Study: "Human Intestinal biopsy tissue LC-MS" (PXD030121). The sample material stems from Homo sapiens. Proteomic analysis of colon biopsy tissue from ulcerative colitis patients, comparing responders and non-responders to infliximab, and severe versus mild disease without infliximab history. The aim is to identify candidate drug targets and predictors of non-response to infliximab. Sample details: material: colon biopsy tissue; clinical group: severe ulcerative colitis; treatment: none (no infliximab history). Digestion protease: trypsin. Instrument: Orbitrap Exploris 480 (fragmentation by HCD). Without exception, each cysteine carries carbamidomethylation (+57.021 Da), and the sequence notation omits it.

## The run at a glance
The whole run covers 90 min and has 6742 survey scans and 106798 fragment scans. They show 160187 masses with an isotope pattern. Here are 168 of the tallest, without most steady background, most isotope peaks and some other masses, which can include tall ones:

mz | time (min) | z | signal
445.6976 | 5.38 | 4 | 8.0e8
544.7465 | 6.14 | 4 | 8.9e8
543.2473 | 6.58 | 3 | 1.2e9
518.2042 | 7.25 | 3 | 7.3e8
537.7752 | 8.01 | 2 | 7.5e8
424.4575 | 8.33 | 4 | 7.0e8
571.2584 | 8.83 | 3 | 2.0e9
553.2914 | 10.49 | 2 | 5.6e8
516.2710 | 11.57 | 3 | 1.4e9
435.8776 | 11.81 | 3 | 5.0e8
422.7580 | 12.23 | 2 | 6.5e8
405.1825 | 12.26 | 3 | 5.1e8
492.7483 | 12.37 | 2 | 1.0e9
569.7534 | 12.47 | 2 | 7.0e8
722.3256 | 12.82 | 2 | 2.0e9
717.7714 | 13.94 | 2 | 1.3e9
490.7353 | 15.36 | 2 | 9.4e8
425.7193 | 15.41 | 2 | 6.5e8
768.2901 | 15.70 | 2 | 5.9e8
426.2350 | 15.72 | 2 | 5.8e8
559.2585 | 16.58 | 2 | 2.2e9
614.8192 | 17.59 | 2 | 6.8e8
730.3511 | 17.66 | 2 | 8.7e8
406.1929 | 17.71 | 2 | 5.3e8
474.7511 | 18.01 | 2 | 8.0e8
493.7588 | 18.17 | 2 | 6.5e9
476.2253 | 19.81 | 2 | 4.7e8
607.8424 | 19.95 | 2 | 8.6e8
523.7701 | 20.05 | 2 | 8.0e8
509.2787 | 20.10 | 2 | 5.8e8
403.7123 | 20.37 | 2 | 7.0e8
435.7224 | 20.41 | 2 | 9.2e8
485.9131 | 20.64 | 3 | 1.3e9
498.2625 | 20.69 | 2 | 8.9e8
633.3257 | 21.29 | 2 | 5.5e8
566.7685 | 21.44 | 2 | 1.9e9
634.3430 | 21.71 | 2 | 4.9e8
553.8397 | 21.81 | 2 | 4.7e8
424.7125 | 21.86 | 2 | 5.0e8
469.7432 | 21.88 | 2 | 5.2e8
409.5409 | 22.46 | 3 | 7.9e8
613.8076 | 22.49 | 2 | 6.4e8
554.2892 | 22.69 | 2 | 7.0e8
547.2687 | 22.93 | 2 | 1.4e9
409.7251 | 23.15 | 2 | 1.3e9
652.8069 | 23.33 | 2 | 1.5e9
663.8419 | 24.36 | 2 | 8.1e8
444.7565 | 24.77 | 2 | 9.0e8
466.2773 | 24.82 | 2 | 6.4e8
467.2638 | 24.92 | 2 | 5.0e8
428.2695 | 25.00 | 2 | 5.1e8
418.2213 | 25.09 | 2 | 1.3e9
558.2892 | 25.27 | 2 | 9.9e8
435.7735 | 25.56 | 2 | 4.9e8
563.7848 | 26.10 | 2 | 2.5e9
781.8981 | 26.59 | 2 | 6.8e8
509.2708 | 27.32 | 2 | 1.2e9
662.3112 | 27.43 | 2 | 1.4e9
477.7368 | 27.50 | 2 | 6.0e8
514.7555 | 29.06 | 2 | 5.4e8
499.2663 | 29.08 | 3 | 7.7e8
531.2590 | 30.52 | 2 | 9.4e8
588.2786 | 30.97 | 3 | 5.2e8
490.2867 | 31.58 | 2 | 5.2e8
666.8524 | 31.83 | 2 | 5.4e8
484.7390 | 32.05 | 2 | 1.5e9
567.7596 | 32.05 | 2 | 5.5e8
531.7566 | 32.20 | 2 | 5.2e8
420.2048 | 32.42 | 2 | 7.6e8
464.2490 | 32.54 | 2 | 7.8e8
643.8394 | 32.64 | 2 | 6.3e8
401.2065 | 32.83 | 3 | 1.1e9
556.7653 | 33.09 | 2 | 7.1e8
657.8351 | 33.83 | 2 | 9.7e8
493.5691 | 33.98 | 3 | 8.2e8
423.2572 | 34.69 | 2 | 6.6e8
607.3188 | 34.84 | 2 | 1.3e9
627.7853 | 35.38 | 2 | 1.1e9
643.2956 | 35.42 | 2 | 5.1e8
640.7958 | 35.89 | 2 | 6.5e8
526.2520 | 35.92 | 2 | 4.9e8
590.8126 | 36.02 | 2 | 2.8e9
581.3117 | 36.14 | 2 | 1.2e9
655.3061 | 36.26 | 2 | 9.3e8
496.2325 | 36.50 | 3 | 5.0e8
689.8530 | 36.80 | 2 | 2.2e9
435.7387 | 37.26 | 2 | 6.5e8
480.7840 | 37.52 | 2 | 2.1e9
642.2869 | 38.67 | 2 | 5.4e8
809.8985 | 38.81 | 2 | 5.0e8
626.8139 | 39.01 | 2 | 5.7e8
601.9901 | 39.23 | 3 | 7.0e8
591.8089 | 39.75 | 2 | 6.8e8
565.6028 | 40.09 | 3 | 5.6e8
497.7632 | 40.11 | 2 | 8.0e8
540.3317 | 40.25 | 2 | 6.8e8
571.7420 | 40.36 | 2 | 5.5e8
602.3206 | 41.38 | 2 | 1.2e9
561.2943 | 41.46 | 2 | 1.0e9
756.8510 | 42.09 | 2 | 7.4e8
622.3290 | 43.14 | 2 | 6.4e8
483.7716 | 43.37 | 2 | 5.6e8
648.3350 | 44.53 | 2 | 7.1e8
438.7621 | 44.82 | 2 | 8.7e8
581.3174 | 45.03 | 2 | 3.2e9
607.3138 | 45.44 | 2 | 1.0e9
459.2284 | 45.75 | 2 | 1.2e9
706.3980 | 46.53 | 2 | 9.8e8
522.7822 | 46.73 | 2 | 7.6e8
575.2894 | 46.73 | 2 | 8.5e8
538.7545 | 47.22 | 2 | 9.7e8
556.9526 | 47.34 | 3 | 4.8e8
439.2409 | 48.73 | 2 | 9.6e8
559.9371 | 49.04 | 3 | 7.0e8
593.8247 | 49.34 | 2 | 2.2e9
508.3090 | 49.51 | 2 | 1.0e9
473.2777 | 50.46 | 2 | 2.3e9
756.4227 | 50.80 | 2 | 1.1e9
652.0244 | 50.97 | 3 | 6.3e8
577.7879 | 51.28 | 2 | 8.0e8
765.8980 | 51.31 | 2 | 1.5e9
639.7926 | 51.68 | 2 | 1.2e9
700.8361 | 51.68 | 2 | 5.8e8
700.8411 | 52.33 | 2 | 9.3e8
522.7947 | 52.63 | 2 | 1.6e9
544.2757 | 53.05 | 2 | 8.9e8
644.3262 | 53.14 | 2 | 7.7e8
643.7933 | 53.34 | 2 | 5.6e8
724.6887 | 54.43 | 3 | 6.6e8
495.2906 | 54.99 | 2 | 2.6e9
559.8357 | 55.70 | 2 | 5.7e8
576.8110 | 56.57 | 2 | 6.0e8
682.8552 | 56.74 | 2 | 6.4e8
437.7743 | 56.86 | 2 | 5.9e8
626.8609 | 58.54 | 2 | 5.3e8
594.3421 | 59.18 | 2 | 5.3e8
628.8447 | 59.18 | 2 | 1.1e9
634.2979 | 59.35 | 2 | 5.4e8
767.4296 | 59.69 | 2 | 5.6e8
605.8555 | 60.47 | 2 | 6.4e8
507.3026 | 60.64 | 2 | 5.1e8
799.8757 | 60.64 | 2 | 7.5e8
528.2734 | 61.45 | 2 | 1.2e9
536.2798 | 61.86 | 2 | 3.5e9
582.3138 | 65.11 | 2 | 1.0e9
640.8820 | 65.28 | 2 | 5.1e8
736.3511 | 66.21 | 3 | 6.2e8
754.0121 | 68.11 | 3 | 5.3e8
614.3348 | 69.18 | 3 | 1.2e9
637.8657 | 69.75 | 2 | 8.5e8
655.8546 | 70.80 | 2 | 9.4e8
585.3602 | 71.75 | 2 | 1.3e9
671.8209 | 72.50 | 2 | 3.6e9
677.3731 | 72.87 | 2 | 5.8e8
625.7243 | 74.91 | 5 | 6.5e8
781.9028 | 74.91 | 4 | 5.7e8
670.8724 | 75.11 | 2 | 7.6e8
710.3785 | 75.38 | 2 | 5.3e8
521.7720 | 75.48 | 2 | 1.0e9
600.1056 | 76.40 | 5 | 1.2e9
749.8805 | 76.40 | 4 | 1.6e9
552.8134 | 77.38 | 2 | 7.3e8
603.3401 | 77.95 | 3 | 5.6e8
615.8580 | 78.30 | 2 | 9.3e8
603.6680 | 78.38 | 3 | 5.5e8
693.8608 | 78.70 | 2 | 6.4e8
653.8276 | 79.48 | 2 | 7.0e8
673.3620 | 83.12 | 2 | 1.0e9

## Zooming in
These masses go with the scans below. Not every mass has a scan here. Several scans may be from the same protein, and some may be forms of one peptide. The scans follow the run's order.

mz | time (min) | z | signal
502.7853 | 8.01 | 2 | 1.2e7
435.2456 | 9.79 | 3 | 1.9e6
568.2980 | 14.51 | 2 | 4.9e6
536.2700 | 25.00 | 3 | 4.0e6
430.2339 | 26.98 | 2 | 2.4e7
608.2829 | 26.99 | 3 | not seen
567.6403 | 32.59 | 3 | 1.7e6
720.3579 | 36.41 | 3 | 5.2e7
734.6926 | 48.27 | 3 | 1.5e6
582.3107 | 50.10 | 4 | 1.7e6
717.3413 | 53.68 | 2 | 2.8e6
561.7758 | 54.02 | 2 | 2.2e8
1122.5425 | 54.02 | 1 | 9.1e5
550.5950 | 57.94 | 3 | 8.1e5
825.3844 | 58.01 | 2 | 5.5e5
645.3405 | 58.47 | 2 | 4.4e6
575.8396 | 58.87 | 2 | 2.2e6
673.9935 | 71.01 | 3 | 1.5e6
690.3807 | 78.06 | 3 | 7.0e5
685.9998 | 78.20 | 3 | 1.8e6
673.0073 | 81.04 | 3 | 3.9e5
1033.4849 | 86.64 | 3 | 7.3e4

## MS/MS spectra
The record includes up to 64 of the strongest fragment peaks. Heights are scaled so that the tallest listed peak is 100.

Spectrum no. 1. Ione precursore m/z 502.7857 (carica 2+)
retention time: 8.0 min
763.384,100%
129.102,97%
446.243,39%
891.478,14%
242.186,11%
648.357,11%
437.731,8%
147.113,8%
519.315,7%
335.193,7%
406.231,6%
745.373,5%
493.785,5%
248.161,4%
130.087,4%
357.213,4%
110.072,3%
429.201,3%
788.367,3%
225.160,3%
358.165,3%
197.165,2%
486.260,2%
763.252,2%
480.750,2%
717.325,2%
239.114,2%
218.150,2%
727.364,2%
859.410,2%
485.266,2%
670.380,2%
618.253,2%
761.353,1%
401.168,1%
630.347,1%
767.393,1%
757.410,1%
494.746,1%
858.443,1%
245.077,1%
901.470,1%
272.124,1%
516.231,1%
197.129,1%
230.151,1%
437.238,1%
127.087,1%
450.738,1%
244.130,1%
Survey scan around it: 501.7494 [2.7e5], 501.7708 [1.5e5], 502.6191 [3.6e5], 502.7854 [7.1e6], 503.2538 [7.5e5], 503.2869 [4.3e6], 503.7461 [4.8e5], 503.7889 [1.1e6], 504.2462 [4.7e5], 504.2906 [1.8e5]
Explained peaks:
* 147.113 = y1
* 248.161 = y2
* 335.193 = y3
* 406.231 = y4
* 519.315 = y5
* 648.357 = y6
* 763.384 = y7
* 891.478 = y8
* 446.243 = y8^2
* 242.186 = b2
* 357.213 = b3
* 486.260 = b4
* 670.380 = b6
* 757.410 = b7
* 129.102 = y1-H2O
* 130.087 = y1-NH3
* 230.151 = y2-H2O
* 630.347 = y6-H2O
* 745.373 = y7-H2O
* 437.238 = y8-H2O^2
* 437.731 = y8-NH3^2
* 225.160 = b2-NH3
* 493.785 = prec-H2O^2
* 244.130 = KD internal
* 245.077 = DE internal
* 429.201 = DELA internal
Ranked matches:
1) LKDELASTK	almost certain
Protein: B-cell receptor-associated protein 31 (BCAP31, P51572)

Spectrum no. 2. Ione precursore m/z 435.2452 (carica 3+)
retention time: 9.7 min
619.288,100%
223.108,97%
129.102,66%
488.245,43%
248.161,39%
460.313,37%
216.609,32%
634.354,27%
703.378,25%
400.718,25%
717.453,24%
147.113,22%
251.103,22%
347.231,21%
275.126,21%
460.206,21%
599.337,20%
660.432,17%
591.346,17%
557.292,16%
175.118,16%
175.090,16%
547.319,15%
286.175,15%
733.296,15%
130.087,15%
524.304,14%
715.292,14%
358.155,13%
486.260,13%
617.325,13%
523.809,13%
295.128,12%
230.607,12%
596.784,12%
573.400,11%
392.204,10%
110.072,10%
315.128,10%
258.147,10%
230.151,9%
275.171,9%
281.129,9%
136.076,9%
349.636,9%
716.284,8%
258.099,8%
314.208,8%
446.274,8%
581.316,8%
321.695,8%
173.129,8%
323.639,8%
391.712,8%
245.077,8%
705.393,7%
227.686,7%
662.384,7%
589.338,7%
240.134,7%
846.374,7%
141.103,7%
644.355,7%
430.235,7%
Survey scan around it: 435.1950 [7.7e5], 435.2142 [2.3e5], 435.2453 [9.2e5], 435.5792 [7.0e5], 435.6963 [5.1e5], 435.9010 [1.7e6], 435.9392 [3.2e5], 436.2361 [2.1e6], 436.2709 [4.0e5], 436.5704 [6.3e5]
Explained peaks:
* 147.113 = y1
* 275.171 = y2
* 446.274 = y3
* 547.319 = y4
* 634.354 = y5
* 705.393 = y6
* 486.260 = b4
* 599.337 = b5
* 129.102 = y1-H2O
* 130.087 = y1-NH3
* 258.147 = y2-NH3
* 617.325 = y5-NH3
Ranked matches:
1) LKDELASTK[Carbamyl]QK	about even
Protein: B-cell receptor-associated protein 31 (BCAP31, P51572), if the peptide is right

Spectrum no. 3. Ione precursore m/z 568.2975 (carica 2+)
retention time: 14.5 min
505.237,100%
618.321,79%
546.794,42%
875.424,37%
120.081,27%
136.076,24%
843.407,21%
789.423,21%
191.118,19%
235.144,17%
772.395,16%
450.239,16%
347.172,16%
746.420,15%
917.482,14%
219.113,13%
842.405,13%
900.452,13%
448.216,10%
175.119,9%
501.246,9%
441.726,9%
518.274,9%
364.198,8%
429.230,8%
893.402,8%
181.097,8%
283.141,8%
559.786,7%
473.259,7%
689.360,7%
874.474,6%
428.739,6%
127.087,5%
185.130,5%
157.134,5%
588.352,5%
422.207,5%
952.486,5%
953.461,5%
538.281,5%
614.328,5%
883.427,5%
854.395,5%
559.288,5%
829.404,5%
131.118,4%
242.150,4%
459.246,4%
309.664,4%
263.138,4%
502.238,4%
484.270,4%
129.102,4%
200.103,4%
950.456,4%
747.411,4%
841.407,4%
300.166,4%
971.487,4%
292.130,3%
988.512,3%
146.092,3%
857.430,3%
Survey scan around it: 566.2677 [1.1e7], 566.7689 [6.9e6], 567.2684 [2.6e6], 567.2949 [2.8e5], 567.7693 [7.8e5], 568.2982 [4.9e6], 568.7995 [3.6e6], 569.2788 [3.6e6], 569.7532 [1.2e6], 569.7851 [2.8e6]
Explained peaks:
* 175.119 = y1
* 448.216 = y4
* 505.237 = y5
* 618.321 = y6
* 309.664 = y6^2
* 789.423 = y7
* 917.482 = y8
* 459.246 = y8^2
* 988.512 = y9
* 219.113 = b2
* 347.172 = b3
* 518.274 = b4
* 772.395 = y7-NH3
* 900.452 = y8-NH3
* 450.239 = y8-H2O^2
* 971.487 = y9-NH3
* 501.246 = b4-NH3
* 614.328 = b5-NH3
* 364.198 = b7-H2O^2
* 191.118 = a2
* 559.288 = prec-H2O^2
* 559.786 = prec-NH3^2
* 200.103 = AQ internal
* 300.166 = QK[Carbamyl] internal
* 120.081 = imm. F
Ranked matches:
1) FAQK[Carbamyl]IGGSER	highly likely
Protein: Cysteine and glycine-rich protein 1 (CSRP1, P21291)

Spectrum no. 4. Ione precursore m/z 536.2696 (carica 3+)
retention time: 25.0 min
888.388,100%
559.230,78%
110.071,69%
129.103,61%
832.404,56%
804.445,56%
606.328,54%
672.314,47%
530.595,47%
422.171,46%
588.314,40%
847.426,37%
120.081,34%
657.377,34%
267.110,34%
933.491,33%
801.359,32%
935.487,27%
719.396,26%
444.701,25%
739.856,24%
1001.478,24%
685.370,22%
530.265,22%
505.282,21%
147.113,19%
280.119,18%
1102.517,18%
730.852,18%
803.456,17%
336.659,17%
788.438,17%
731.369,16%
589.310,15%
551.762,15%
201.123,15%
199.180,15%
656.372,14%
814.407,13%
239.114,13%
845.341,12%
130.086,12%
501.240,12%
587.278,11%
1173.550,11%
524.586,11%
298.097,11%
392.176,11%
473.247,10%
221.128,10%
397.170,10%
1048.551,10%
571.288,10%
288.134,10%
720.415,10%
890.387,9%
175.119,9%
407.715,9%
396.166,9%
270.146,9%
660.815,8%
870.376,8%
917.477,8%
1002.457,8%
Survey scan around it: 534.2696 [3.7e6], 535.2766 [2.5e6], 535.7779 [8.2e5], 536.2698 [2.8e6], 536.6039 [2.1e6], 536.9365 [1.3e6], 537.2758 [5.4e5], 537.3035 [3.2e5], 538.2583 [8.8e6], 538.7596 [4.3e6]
Explained peaks:
* 147.113 = y1
* 422.171 = y3
* 559.230 = y4
* 280.119 = y4^2
* 672.314 = y5
* 336.659 = y5^2
* 801.359 = y6
* 888.388 = y7
* 444.701 = y7^2
* 1001.478 = y8
* 501.240 = y8^2
* 1102.517 = y9
* 551.762 = y9^2
* 1173.550 = y10
* 587.278 = y10^2
* 660.815 = y11^2
* 739.856 = y13^2
* 505.282 = b5
* 606.328 = b6
* 719.396 = b7
* 935.487 = b9
* 1048.551 = b10
* 730.852 = b13^2
* 129.103 = y1-H2O
* 130.086 = y1-NH3
* 392.176 = y6-H2O^2
* 870.376 = y7-H2O
* 270.146 = b3-NH3
* 588.314 = b6-H2O
* 589.310 = b6-NH3
* 788.438 = b8-H2O
* 917.477 = b9-H2O
* 530.265 = prec-H2O^3
* 530.595 = prec-NH3^3
* 201.123 = LS internal
* 298.097 = HC internal
* 110.071 = imm. H
* 120.081 = imm. F
Ranked matches:
1) KGTFATLSELHCDK	almost certain
Protein: Hemoglobin subunit beta (HBB, P68871) (or a close relative)

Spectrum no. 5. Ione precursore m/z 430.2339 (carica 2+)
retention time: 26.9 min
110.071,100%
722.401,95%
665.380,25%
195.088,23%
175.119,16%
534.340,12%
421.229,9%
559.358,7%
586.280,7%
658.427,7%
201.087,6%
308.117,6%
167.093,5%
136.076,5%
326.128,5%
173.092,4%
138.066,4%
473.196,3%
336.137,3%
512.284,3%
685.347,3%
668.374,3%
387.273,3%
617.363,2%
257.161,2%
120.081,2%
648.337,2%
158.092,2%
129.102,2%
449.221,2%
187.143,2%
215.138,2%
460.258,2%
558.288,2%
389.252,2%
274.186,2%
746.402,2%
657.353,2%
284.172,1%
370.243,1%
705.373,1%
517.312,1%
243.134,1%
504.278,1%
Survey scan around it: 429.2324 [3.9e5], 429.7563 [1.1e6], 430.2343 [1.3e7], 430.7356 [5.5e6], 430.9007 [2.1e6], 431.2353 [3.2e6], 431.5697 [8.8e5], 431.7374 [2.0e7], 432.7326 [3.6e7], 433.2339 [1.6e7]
Explained peaks:
* 175.119 = y1
* 274.186 = y2
* 387.273 = y3
* 534.340 = y4
* 665.380 = y5
* 722.401 = y6
* 195.088 = b2
* 326.128 = b3
* 473.196 = b4
* 586.280 = b5
* 685.347 = b6
* 158.092 = y1-NH3
* 257.161 = y2-NH3
* 370.243 = y3-NH3
* 517.312 = y4-NH3
* 705.373 = y6-NH3
* 308.117 = b3-H2O
* 167.093 = a2
* 558.288 = a5
* 657.353 = a6
* 421.229 = prec-H2O^2
* 336.137 = GMF internal
* 449.221 = GMFL internal
* 110.071 = imm. H
* 120.081 = imm. F
Ranked matches:
1) HGMFLVR	almost certain
Protein: Crk-like protein (CRKL, P46109)

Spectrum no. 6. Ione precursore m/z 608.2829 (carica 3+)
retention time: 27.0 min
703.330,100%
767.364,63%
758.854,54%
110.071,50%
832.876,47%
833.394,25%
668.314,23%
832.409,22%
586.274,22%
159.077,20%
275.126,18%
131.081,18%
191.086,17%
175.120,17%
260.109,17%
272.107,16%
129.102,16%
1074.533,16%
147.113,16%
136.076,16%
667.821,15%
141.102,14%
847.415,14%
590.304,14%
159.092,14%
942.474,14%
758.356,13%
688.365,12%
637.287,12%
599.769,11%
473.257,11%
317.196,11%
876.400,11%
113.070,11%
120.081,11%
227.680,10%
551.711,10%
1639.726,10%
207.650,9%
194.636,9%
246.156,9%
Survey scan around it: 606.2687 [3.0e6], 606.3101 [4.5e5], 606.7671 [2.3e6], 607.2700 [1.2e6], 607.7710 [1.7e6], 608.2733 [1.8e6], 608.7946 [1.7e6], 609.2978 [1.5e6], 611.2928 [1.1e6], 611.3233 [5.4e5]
Explained peaks:
* 175.120 = y1
* 246.156 = y2
* 317.196 = y3
* 832.409 = y7
* 473.257 = y8^2
* 1074.533 = y9
* 667.821 = y11^2
* 703.330 = y12^2
* 767.364 = y13^2
* 832.876 = y14^2
* 876.400 = y15^2
* 159.077 = b2
* 758.356 = y13-H2O^2
* 758.854 = y13-NH3^2
* 272.107 = b3-H2O
* 131.081 = a2
Ranked matches:
1) ASMQAEMELKEEEAAR	almost certain
Protein: Differentially expressed in FDCP 6 homolog (DEF6, Q9H4E7)

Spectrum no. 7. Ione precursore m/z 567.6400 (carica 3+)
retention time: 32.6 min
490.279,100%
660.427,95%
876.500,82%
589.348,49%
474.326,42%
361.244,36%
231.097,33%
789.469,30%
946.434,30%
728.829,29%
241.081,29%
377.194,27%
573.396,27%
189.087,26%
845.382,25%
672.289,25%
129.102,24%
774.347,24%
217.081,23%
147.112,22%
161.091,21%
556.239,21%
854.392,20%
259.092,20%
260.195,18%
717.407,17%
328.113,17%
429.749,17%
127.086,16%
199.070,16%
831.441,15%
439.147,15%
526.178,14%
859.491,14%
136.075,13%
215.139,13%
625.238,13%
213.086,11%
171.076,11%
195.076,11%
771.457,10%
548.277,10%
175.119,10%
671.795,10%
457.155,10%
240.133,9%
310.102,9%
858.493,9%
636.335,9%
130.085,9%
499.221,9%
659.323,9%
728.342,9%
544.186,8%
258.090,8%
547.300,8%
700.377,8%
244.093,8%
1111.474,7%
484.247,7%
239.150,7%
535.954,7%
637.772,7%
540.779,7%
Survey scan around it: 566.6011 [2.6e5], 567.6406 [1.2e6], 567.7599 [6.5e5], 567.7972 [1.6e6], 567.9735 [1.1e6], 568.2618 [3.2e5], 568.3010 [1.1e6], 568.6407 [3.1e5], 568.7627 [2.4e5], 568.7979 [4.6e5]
Explained peaks:
* 175.119 = y1
* 377.194 = y3
* 490.279 = y4
* 589.348 = y5
* 717.407 = y6
* 831.441 = y7
* 700.377 = y6-NH3
* 239.150 = b2-H2O
* 240.133 = b2-NH3
* 484.247 = b8-NH3^2
* 548.277 = b9-NH3^2
Ranked matches:
1) QKLEK[Carbamyl]AENQVLAMR	about even
2) EEKHHRPGQQITLK	less likely
Protein: B-cell receptor-associated protein 31 (BCAP31, P51572), if the peptide is right

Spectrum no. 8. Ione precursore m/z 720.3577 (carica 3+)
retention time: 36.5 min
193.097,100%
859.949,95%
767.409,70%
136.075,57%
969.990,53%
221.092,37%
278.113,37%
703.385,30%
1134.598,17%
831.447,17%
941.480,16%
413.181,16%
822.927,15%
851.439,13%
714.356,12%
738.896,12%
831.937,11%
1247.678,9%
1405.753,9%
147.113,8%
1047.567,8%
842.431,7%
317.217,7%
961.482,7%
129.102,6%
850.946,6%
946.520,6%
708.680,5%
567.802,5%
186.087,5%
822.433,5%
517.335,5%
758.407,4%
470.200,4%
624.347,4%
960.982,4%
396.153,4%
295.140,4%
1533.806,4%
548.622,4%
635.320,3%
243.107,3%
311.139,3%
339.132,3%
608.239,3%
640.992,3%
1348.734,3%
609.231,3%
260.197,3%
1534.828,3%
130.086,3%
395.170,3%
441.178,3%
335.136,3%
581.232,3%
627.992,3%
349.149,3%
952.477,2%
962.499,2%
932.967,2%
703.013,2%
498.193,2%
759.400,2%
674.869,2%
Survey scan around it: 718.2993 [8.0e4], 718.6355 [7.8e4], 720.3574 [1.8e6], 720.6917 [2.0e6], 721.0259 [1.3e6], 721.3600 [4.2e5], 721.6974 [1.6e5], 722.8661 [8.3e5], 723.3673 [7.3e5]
Explained peaks:
* 147.113 = y1
* 260.197 = y2
* 317.217 = y3
* 517.335 = y5
* 946.520 = y9
* 1047.567 = y10
* 1134.598 = y11
* 567.802 = y11^2
* 1247.678 = y12
* 624.347 = y12^2
* 1348.734 = y13
* 674.869 = y13^2
* 1405.753 = y14
* 738.896 = y15^2
* 1533.806 = y16
* 767.409 = y16^2
* 859.949 = y18^2
* 941.480 = y19^2
* 627.992 = y19^3
* 969.990 = y20^2
* 221.092 = b2
* 278.113 = b3
* 441.178 = b4
* 498.193 = b5
* 129.102 = y1-H2O
* 130.086 = y1-NH3
* 758.407 = y16-H2O^2
* 822.433 = y17-H2O^2
* 822.927 = y17-NH3^2
* 850.946 = y18-H2O^2
* 851.439 = y18-NH3^2
* 932.967 = y19-NH3^2
* 960.982 = y20-H2O^2
* 961.482 = y20-NH3^2
* 608.239 = b6-H2O
* 609.231 = b6-NH3
* 193.097 = a2
* 413.181 = a4
* 470.200 = a5
* 714.356 = prec-H2O^3
* 186.087 = GQ internal
* 243.107 = GQG internal
* 349.149 = YGQ internal
* 136.075 = imm. Y
Ranked matches:
1) GYGYGQGAGTLSTDKGESLGIK	almost certain
Protein: Cysteine and glycine-rich protein 1 (CSRP1, P21291)

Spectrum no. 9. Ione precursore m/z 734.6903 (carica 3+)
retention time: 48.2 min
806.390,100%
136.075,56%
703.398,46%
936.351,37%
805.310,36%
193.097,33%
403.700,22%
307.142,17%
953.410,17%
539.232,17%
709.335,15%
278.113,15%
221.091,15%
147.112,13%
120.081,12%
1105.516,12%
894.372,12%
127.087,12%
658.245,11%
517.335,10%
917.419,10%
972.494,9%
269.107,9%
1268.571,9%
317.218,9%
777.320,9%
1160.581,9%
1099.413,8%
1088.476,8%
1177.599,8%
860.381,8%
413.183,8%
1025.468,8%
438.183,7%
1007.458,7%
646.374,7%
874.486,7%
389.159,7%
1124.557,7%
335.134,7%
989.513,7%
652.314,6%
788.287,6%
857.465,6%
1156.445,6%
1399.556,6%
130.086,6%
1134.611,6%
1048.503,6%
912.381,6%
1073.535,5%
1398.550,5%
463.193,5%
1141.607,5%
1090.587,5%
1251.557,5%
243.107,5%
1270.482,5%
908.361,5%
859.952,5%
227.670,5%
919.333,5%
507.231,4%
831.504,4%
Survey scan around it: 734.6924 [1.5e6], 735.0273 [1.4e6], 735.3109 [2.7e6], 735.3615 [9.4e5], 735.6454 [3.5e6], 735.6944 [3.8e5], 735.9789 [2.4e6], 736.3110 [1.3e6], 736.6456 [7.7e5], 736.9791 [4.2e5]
Against scan 8, the neutral mass is about 43.00 Da heavier. Recurring here: scan 8's b2, b3, y1, y3 and y5. Shifted by that mass: that scan's y9 to 989.513, y10 to 1090.587, y11 to 1177.599.
Explained peaks:
* 147.112 = y1
* 317.218 = y3
* 517.335 = y5
* 646.374 = y6
* 703.398 = y7
* 874.486 = y8
* 989.513 = y9
* 1090.587 = y10
* 1177.599 = y11
* 221.091 = b2
* 278.113 = b3
* 912.381 = b10
* 1025.468 = b11
* 130.086 = y1-NH3
* 857.465 = y8-NH3
* 972.494 = y9-NH3
* 1073.535 = y10-NH3
* 1160.581 = y11-NH3
* 894.372 = b10-H2O
* 1007.458 = b11-H2O
* 193.097 = a2
* 243.107 = GQG internal
* 136.075 = imm. Y
Ranked matches:
1) GYGYGQGAGTLSTDK[Carbamyl]GESLGIK	highly likely
Protein: Cysteine and glycine-rich protein 1 (CSRP1, P21291)

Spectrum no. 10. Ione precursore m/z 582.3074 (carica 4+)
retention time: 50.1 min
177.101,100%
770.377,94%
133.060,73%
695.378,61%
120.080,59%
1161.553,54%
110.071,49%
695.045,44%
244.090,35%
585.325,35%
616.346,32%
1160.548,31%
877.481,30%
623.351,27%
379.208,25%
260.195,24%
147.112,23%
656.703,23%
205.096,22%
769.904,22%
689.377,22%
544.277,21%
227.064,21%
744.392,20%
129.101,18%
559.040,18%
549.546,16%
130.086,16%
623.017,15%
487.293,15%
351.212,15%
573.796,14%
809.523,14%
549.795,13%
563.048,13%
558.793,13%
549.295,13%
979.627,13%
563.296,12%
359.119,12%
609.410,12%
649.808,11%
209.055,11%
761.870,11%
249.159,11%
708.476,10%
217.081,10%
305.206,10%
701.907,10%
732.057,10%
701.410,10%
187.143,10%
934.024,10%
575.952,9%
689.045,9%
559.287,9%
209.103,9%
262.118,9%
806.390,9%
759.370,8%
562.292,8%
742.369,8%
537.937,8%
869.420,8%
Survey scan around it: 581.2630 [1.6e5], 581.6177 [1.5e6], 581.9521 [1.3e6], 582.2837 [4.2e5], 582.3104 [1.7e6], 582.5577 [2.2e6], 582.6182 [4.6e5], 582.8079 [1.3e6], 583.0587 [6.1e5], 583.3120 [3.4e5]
Explained peaks:
* 147.112 = y1
* 260.195 = y2
* 609.410 = y5
* 305.206 = y5^2
* 708.476 = y6
* 809.523 = y7
* 979.627 = y9
* 701.410 = y13^2
* 877.481 = y16^2
* 585.325 = y16^3
* 934.024 = y17^2
* 623.017 = y17^3
* 656.703 = y18^3
* 695.045 = y19^3
* 244.090 = b2
* 359.119 = b3
* 129.101 = y1-H2O
* 130.086 = y1-NH3
* 227.064 = b2-NH3
* 110.071 = imm. H
* 623.351 = y17^3 iso1
* 695.378 = y19^3 iso1
* 701.907 = y13^2 iso1
Ranked matches:
1) DQDTLSQHGIHDGLTVHLVIK	almost certain
Protein: Ubiquilin-1 (UBQLN1, Q9UMX0)

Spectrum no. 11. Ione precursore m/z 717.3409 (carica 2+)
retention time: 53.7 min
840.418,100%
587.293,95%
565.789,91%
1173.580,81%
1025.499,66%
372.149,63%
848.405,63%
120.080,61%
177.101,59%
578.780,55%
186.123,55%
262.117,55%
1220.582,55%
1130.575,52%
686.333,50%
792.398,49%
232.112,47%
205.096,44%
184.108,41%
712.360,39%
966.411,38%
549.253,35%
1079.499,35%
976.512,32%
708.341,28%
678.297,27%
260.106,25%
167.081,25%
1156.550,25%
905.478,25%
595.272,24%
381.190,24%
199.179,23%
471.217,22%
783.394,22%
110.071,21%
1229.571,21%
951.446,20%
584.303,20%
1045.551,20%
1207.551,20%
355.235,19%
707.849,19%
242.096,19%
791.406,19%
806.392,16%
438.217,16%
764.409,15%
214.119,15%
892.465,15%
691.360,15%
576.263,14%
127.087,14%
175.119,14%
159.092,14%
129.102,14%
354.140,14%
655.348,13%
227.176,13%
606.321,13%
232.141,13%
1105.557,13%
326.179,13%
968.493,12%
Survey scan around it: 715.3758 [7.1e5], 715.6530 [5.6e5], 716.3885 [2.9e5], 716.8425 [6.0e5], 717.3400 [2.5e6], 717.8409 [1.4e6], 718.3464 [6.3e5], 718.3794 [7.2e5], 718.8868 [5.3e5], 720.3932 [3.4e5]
Explained peaks:
* 372.149 = y3
* 471.217 = y4
* 584.303 = y5
* 655.348 = y6
* 712.360 = y7
* 783.394 = y8
* 840.418 = y9
* 1025.499 = y11
* 1229.571 = y13
* 205.096 = b2
* 262.117 = b3
* 354.140 = y3-H2O
* 951.446 = y10-NH3
* 576.263 = b6-H2O
* 177.101 = a2
* 708.341 = prec-H2O^2
* 110.071 = imm. H
* 120.080 = imm. F
Ranked matches:
1) GFGFGQGAGALVHSE	almost certain
Protein: Cysteine and glycine-rich protein 1 (CSRP1, P21291)
Apparently also in the isolation window: NVDEAINFINER (2+, m/z 717.36): y1 175.119, b2 214.119, y6 792.398, y7 905.478, y8 976.512, y9 1105.557, y10 1220.582

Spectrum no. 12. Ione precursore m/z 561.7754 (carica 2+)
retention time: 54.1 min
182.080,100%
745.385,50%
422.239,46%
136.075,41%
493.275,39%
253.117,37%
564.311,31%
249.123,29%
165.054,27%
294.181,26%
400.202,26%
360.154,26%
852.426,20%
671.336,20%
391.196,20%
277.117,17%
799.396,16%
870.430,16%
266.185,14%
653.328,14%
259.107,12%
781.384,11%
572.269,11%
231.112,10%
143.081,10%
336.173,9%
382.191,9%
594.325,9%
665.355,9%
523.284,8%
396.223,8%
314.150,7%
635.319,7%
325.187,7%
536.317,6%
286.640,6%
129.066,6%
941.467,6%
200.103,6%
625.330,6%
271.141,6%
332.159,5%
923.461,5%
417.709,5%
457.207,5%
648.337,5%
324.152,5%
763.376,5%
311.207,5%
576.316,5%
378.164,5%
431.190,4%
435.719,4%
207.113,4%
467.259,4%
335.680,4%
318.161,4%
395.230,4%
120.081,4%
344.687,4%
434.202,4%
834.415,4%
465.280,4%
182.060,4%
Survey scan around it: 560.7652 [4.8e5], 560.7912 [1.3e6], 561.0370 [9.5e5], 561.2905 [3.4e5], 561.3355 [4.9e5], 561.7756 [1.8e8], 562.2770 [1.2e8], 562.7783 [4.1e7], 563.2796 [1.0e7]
Explained peaks:
* 182.080 = y1
* 253.117 = y2
* 324.152 = y3
* 648.337 = y6
* 745.385 = y7
* 277.117 = b2
* 378.164 = b3
* 572.269 = b5
* 671.336 = b6
* 799.396 = b7
* 870.430 = b8
* 941.467 = b9
* 434.202 = y4-H2O
* 259.107 = b2-H2O
* 360.154 = b3-H2O
* 457.207 = b4-H2O
* 653.328 = b6-H2O
* 781.384 = b7-H2O
* 852.426 = b8-H2O
* 923.461 = b9-H2O
* 249.123 = a2
* 143.081 = AA internal
* 200.103 = QA internal
* 271.141 = QAA internal
* 294.181 = PPV internal
* 325.187 = PVQ internal
* 395.230 = TPPV internal
* 396.223 = PVQA internal
* 422.239 = PPVQ internal
* 467.259 = PVQAA internal
* 493.275 = PPVQA internal
* 564.311 = PPVQAA internal
* 120.081 = imm. F
* 136.075 = imm. Y
Ranked matches:
1) EFTPPVQAAY	almost certain
Protein: Hemoglobin subunit beta (HBB, P68871) (or a close relative)

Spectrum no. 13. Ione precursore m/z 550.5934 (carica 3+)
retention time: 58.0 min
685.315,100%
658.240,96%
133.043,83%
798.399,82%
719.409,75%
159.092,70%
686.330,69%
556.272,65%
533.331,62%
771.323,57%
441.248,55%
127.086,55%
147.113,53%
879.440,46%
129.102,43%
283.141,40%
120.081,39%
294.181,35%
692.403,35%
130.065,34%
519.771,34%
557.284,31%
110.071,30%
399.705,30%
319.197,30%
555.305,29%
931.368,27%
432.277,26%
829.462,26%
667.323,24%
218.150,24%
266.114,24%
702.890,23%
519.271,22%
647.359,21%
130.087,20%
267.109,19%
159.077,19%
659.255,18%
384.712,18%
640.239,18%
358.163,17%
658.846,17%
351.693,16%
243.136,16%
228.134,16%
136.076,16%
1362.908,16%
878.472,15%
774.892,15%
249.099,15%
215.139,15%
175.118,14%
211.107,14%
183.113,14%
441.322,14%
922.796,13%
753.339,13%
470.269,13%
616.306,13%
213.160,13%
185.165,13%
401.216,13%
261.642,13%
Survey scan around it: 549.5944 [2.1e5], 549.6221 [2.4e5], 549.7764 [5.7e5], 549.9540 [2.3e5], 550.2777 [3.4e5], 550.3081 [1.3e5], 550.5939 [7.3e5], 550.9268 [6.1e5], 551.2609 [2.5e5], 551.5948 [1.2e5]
Explained peaks:
* 147.113 = y1
* 218.150 = y2
* 319.197 = y3
* 432.277 = y4
* 533.331 = y5
* 719.409 = y6
* 879.440 = y7
* 267.109 = b2
* 658.240 = b5
* 771.323 = b6
* 931.368 = b7
* 129.102 = y1-H2O
* 130.087 = y1-NH3
* 351.693 = y6-NH3^2
* 249.099 = b2-H2O
* 640.239 = b5-H2O
* 358.163 = DEL internal
* 401.216 = WTL internal
* 110.071 = imm. H
* 120.081 = imm. F
* 133.043 = imm. C(cam)
* 159.092 = imm. W
Ranked matches:
1) EHFDELCWTLTAK	almost certain
Protein: Differentially expressed in FDCP 6 homolog (DEF6, Q9H4E7)

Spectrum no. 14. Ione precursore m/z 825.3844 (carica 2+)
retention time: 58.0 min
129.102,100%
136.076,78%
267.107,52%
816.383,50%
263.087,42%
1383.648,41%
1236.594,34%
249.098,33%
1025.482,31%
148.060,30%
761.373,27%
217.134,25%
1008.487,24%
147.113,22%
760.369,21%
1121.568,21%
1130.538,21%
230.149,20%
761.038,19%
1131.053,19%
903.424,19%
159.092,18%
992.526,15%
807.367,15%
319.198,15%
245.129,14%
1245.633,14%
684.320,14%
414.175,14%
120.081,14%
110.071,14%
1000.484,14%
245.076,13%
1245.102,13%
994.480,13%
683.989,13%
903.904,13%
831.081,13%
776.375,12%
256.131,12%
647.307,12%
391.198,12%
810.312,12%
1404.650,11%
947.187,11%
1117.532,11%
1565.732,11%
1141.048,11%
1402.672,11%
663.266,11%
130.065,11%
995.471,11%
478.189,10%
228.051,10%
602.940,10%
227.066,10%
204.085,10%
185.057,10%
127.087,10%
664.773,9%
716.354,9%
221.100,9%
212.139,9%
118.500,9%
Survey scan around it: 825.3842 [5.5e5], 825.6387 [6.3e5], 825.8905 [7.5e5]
Same neutral mass as scan 13, at another charge and at about the same time. Shared peaks include that scan's b2, y1 and y3.
Explained peaks:
* 147.113 = y1
* 319.198 = y3
* 992.526 = y8
* 1121.568 = y9
* 1236.594 = y10
* 1383.648 = y11
* 267.107 = b2
* 414.175 = b3
* 129.102 = y1-H2O
* 249.098 = b2-H2O
* 816.383 = prec-H2O^2
* 110.071 = imm. H
* 120.081 = imm. F
* 159.092 = imm. W
Ranked matches:
1) EHFDELCWTLTAK	almost certain
Protein: Differentially expressed in FDCP 6 homolog (DEF6, Q9H4E7)

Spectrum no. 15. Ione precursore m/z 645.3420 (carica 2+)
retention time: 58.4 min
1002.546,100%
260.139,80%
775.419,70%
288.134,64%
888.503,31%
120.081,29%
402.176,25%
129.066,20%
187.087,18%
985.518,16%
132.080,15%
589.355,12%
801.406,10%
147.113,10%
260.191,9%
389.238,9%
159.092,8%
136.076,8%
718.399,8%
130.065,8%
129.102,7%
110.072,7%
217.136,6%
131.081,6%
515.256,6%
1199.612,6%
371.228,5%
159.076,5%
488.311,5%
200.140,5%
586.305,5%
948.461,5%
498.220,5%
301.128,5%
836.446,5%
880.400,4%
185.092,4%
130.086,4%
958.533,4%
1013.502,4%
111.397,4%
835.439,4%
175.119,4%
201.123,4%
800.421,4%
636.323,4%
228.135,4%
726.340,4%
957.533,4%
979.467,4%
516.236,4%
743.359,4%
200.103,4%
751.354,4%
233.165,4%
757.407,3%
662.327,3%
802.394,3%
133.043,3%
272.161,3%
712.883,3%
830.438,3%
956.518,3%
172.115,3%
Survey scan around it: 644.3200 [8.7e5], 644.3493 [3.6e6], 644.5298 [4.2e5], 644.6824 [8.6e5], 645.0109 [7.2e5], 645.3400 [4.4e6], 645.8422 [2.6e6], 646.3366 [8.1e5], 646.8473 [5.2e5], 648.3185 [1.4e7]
Explained peaks:
* 147.113 = y1
* 389.238 = y3
* 488.311 = y4
* 589.355 = y5
* 718.399 = y6
* 775.419 = y7
* 888.503 = y8
* 1002.546 = y9
* 288.134 = b2
* 402.176 = b3
* 515.256 = b4
* 129.102 = y1-H2O
* 130.086 = y1-NH3
* 371.228 = y3-H2O
* 757.407 = y7-H2O
* 985.518 = y9-NH3
* 586.305 = y10-NH3^2
* 260.139 = a2
* 200.140 = NL-CO internal
* 201.123 = TV internal
* 228.135 = NL internal
* 301.128 = WN internal
* 159.092 = imm. W
Ranked matches:
1) TWNLGETVELK	almost certain
Protein: T-cell surface glycoprotein CD8 alpha chain (CD8A, P01732)

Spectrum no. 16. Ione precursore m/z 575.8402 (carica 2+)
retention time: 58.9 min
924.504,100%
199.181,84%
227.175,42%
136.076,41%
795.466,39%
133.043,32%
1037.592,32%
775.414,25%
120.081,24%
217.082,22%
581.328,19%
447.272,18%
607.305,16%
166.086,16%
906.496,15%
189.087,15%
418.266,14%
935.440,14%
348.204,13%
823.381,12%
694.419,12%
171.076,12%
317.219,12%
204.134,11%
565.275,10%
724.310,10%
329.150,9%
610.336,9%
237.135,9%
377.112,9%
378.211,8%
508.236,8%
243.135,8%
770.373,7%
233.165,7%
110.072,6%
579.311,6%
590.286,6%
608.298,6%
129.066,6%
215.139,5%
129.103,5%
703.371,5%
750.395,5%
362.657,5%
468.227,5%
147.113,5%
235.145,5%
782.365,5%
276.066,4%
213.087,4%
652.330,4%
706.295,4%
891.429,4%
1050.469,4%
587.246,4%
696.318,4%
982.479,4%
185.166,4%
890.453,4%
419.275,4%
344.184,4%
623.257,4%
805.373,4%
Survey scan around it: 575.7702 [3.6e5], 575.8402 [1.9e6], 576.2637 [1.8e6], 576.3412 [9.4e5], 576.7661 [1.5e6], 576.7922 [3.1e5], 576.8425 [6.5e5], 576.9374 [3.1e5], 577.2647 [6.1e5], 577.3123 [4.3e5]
Explained peaks:
* 147.113 = y1
* 204.134 = y2
* 317.219 = y3
* 418.266 = y4
* 581.328 = y5
* 694.419 = y6
* 795.466 = y7
* 924.504 = y8
* 1037.592 = y9
* 227.175 = b2
* 129.103 = y1-H2O
* 906.496 = y8-H2O
* 199.181 = a2
* 215.139 = TL internal
* 243.135 = LE internal
* 344.184 = LET internal
* 136.076 = imm. Y
Ranked matches:
1) ILETLYTLGK	almost certain
Protein: FHF complex subunit HOOK interacting protein 2A (FHIP2A, Q5W0V3)

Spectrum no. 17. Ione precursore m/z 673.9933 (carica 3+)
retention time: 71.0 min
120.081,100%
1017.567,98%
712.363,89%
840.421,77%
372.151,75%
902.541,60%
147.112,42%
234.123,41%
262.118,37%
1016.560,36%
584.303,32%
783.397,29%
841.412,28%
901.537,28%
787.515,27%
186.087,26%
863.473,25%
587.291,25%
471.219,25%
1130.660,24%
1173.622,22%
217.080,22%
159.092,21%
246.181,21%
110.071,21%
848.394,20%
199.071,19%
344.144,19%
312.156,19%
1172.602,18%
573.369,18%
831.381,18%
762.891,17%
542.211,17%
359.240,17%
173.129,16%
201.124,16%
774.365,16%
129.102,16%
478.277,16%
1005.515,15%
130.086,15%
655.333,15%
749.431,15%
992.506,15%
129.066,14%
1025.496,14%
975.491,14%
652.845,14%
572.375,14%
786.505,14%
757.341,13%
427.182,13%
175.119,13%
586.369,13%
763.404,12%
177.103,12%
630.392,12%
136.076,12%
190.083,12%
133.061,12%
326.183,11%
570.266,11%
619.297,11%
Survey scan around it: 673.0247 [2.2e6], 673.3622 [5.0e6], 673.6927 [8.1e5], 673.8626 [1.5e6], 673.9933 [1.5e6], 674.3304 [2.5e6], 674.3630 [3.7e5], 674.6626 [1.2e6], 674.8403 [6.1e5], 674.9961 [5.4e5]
Against scan 11, this peptide measures about 586.29 Da heavier. Shared peaks include scan 11's y3, y4, y5, y6, y7, y8, y9 and y11. Shifted by that mass: that scan's b3 to 848.394 (b8 here).
Explained peaks:
* 372.151 = y3
* 471.219 = y4
* 584.303 = y5
* 655.333 = y6
* 712.363 = y7
* 783.397 = y8
* 840.421 = y9
* 1025.496 = y11
* 262.118 = b2
* 587.291 = b5
* 848.394 = b8
* 619.297 = b12^2
* 217.080 = y2-H2O
* 570.266 = b5-NH3
* 774.365 = b7-NH3
* 831.381 = b8-NH3
* 234.123 = a2
* 129.066 = GA internal
* 186.087 = GQ internal
* 326.183 = GPK[Carbamyl] internal
* 110.071 = imm. H
* 120.081 = imm. F
Ranked matches:
1) NFGPK[Carbamyl]GFGFGQGAGALVHSE	highly likely
Protein: Cysteine and glycine-rich protein 1 (CSRP1, P21291)

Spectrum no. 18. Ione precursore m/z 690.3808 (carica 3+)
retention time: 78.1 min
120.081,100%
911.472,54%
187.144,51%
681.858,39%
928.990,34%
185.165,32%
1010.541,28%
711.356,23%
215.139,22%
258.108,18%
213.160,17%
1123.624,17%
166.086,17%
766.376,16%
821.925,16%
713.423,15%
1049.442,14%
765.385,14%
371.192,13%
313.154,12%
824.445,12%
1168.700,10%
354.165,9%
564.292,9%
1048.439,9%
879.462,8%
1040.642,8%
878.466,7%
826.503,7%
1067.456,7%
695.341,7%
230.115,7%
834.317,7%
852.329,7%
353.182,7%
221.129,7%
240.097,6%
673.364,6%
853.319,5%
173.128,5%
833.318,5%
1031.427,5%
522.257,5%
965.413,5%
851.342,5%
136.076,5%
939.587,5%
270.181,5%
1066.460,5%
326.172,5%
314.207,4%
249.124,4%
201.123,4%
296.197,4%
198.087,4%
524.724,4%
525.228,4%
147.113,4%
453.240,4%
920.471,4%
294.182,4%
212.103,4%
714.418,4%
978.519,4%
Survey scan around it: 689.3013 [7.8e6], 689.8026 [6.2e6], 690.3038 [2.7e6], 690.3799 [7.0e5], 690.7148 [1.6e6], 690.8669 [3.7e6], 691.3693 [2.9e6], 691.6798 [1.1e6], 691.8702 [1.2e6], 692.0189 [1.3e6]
Explained peaks: -
Ranked matches: no confident match

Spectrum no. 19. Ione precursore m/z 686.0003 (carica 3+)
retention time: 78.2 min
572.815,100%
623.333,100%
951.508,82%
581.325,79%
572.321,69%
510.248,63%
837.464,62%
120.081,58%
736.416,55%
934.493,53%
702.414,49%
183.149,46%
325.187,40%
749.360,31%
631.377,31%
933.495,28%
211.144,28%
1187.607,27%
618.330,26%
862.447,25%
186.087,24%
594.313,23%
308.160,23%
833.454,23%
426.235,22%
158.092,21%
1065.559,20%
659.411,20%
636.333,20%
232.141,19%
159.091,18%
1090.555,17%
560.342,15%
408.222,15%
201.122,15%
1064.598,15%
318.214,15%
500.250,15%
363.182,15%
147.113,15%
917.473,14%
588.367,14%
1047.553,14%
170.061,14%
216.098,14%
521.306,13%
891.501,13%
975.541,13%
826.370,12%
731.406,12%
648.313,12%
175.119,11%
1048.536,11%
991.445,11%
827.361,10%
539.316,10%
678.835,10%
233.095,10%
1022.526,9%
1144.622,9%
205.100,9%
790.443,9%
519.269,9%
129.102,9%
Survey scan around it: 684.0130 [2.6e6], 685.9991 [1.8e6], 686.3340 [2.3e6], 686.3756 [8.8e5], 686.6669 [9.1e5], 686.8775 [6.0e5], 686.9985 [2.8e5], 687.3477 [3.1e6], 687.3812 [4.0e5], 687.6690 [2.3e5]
Explained peaks:
* 147.113 = y1
* 318.214 = y2
* 560.342 = y4
* 631.377 = y5
* 702.414 = y6
* 833.454 = y7
* 934.493 = y8
* 186.087 = b2
* 500.250 = b5
* 991.445 = b9
* 129.102 = y1-H2O
* 408.222 = y7-H2O^2
* 917.473 = y8-NH3
* 826.370 = b8-H2O
* 827.361 = b8-NH3
* 158.092 = a2
* 120.081 = imm. F
Ranked matches:
1) NATNVEQSFMTMAAEIK[Carbamyl]K	highly likely
Protein: Ras-related protein Rab-1A (RAB1A, P62820)

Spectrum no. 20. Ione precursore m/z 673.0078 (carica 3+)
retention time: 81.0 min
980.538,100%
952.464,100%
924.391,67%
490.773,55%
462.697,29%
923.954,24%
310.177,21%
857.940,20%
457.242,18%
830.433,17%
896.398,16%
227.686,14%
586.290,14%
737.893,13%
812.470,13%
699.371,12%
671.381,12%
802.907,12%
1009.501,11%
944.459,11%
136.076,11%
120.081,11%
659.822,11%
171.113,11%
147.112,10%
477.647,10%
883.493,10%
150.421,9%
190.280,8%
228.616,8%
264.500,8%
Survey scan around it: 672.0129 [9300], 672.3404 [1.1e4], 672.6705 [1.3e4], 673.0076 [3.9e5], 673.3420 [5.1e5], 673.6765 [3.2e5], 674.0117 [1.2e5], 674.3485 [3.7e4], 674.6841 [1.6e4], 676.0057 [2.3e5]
Explained peaks:
* 147.112 = y1
* 310.177 = y2
* 457.242 = y3
* 586.290 = y4
* 699.371 = y5
* 812.470 = y6
* 883.493 = y7
* 980.538 = y8
* 490.773 = y8^2
* 737.893 = y12^2
* 923.954 = y15^2
* 952.464 = y16^2
* 171.113 = b2
* 924.391 = b8
* 462.697 = b8^2
* 659.822 = b12^2
* 857.940 = y14-NH3^2
* 671.381 = PALLEF internal
* 120.081 = imm. F
* 136.076 = imm. Y
Ranked matches:
1) IGDQEFD[Dehydrated]HLPALLEFYK	more likely than not
2) IGD[Dehydrated]QEFDHLPALLEFYK	less likely
These differ only in where the modification sits.
Protein: Crk-like protein (CRKL, P46109)

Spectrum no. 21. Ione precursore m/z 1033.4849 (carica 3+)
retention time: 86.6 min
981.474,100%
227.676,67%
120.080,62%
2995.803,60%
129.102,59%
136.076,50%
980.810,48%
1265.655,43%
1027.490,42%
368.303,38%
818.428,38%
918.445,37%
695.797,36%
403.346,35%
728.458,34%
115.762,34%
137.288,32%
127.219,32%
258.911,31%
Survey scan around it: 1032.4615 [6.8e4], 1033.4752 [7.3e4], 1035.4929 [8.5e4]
Explained peaks: -
Ranked matches: no confident match

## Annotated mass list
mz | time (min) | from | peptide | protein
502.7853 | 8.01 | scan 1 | LKDELASTK | BCAP31
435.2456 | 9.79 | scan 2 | LKDELASTK[Carbamyl]QK (only a guess) | BCAP31, if the peptide is right
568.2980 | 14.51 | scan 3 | FAQK[Carbamyl]IGGSER | CSRP1
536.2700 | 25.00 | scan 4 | KGTFATLSELHCDK | HBB (or a close relative)
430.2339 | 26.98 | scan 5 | HGMFLVR | CRKL
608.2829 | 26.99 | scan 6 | ASMQAEMELKEEEAAR | DEF6
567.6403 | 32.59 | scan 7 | QKLEK[Carbamyl]AENQVLAMR (only a guess) | BCAP31, if the peptide is right
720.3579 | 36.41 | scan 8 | GYGYGQGAGTLSTDKGESLGIK | CSRP1
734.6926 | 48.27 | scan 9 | GYGYGQGAGTLSTDK[Carbamyl]GESLGIK | CSRP1
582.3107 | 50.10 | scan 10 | DQDTLSQHGIHDGLTVHLVIK | UBQLN1
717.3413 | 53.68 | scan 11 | GFGFGQGAGALVHSE | CSRP1
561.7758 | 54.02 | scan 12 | EFTPPVQAAY | HBB (or a close relative)
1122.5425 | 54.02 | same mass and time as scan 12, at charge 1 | EFTPPVQAAY | HBB (or a close relative)
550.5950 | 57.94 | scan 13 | EHFDELCWTLTAK | DEF6
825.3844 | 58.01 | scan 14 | EHFDELCWTLTAK | DEF6
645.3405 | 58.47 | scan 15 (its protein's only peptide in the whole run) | TWNLGETVELK | CD8A (rests on one peptide)
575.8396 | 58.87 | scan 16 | ILETLYTLGK | FHIP2A
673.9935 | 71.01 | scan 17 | NFGPK[Carbamyl]GFGFGQGAGALVHSE | CSRP1
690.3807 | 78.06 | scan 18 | unknown | -
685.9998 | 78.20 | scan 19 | NATNVEQSFMTMAAEIK[Carbamyl]K | RAB1A
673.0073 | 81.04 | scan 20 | IGDQEFD[Dehydrated]HLPALLEFYK (site uncertain) | CRKL
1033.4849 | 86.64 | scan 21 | unknown | -

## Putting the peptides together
- Scans 3, 8, 9, 11 and 17: 4 peptides of Cysteine and glycine-rich protein 1 (CSRP1, P21291). These scans cover residues 70-91, 109-118 and 174-193 of its 193 residues.
- Scans 4 and 12: 2 peptides of Hemoglobin subunit beta (HBB, P68871). These scans cover residues 83-96 and 122-131 of its 147 residues.
- Scans 5 and 20: 2 peptides of Crk-like protein (CRKL, P46109). These scans cover residues 33-39 and 73-89 of its 303 residues.
- Scans 6, 13 and 14: 2 peptides of Differentially expressed in FDCP 6 homolog (DEF6, Q9H4E7). These scans cover residues 88-100 and 408-423 of its 631 residues.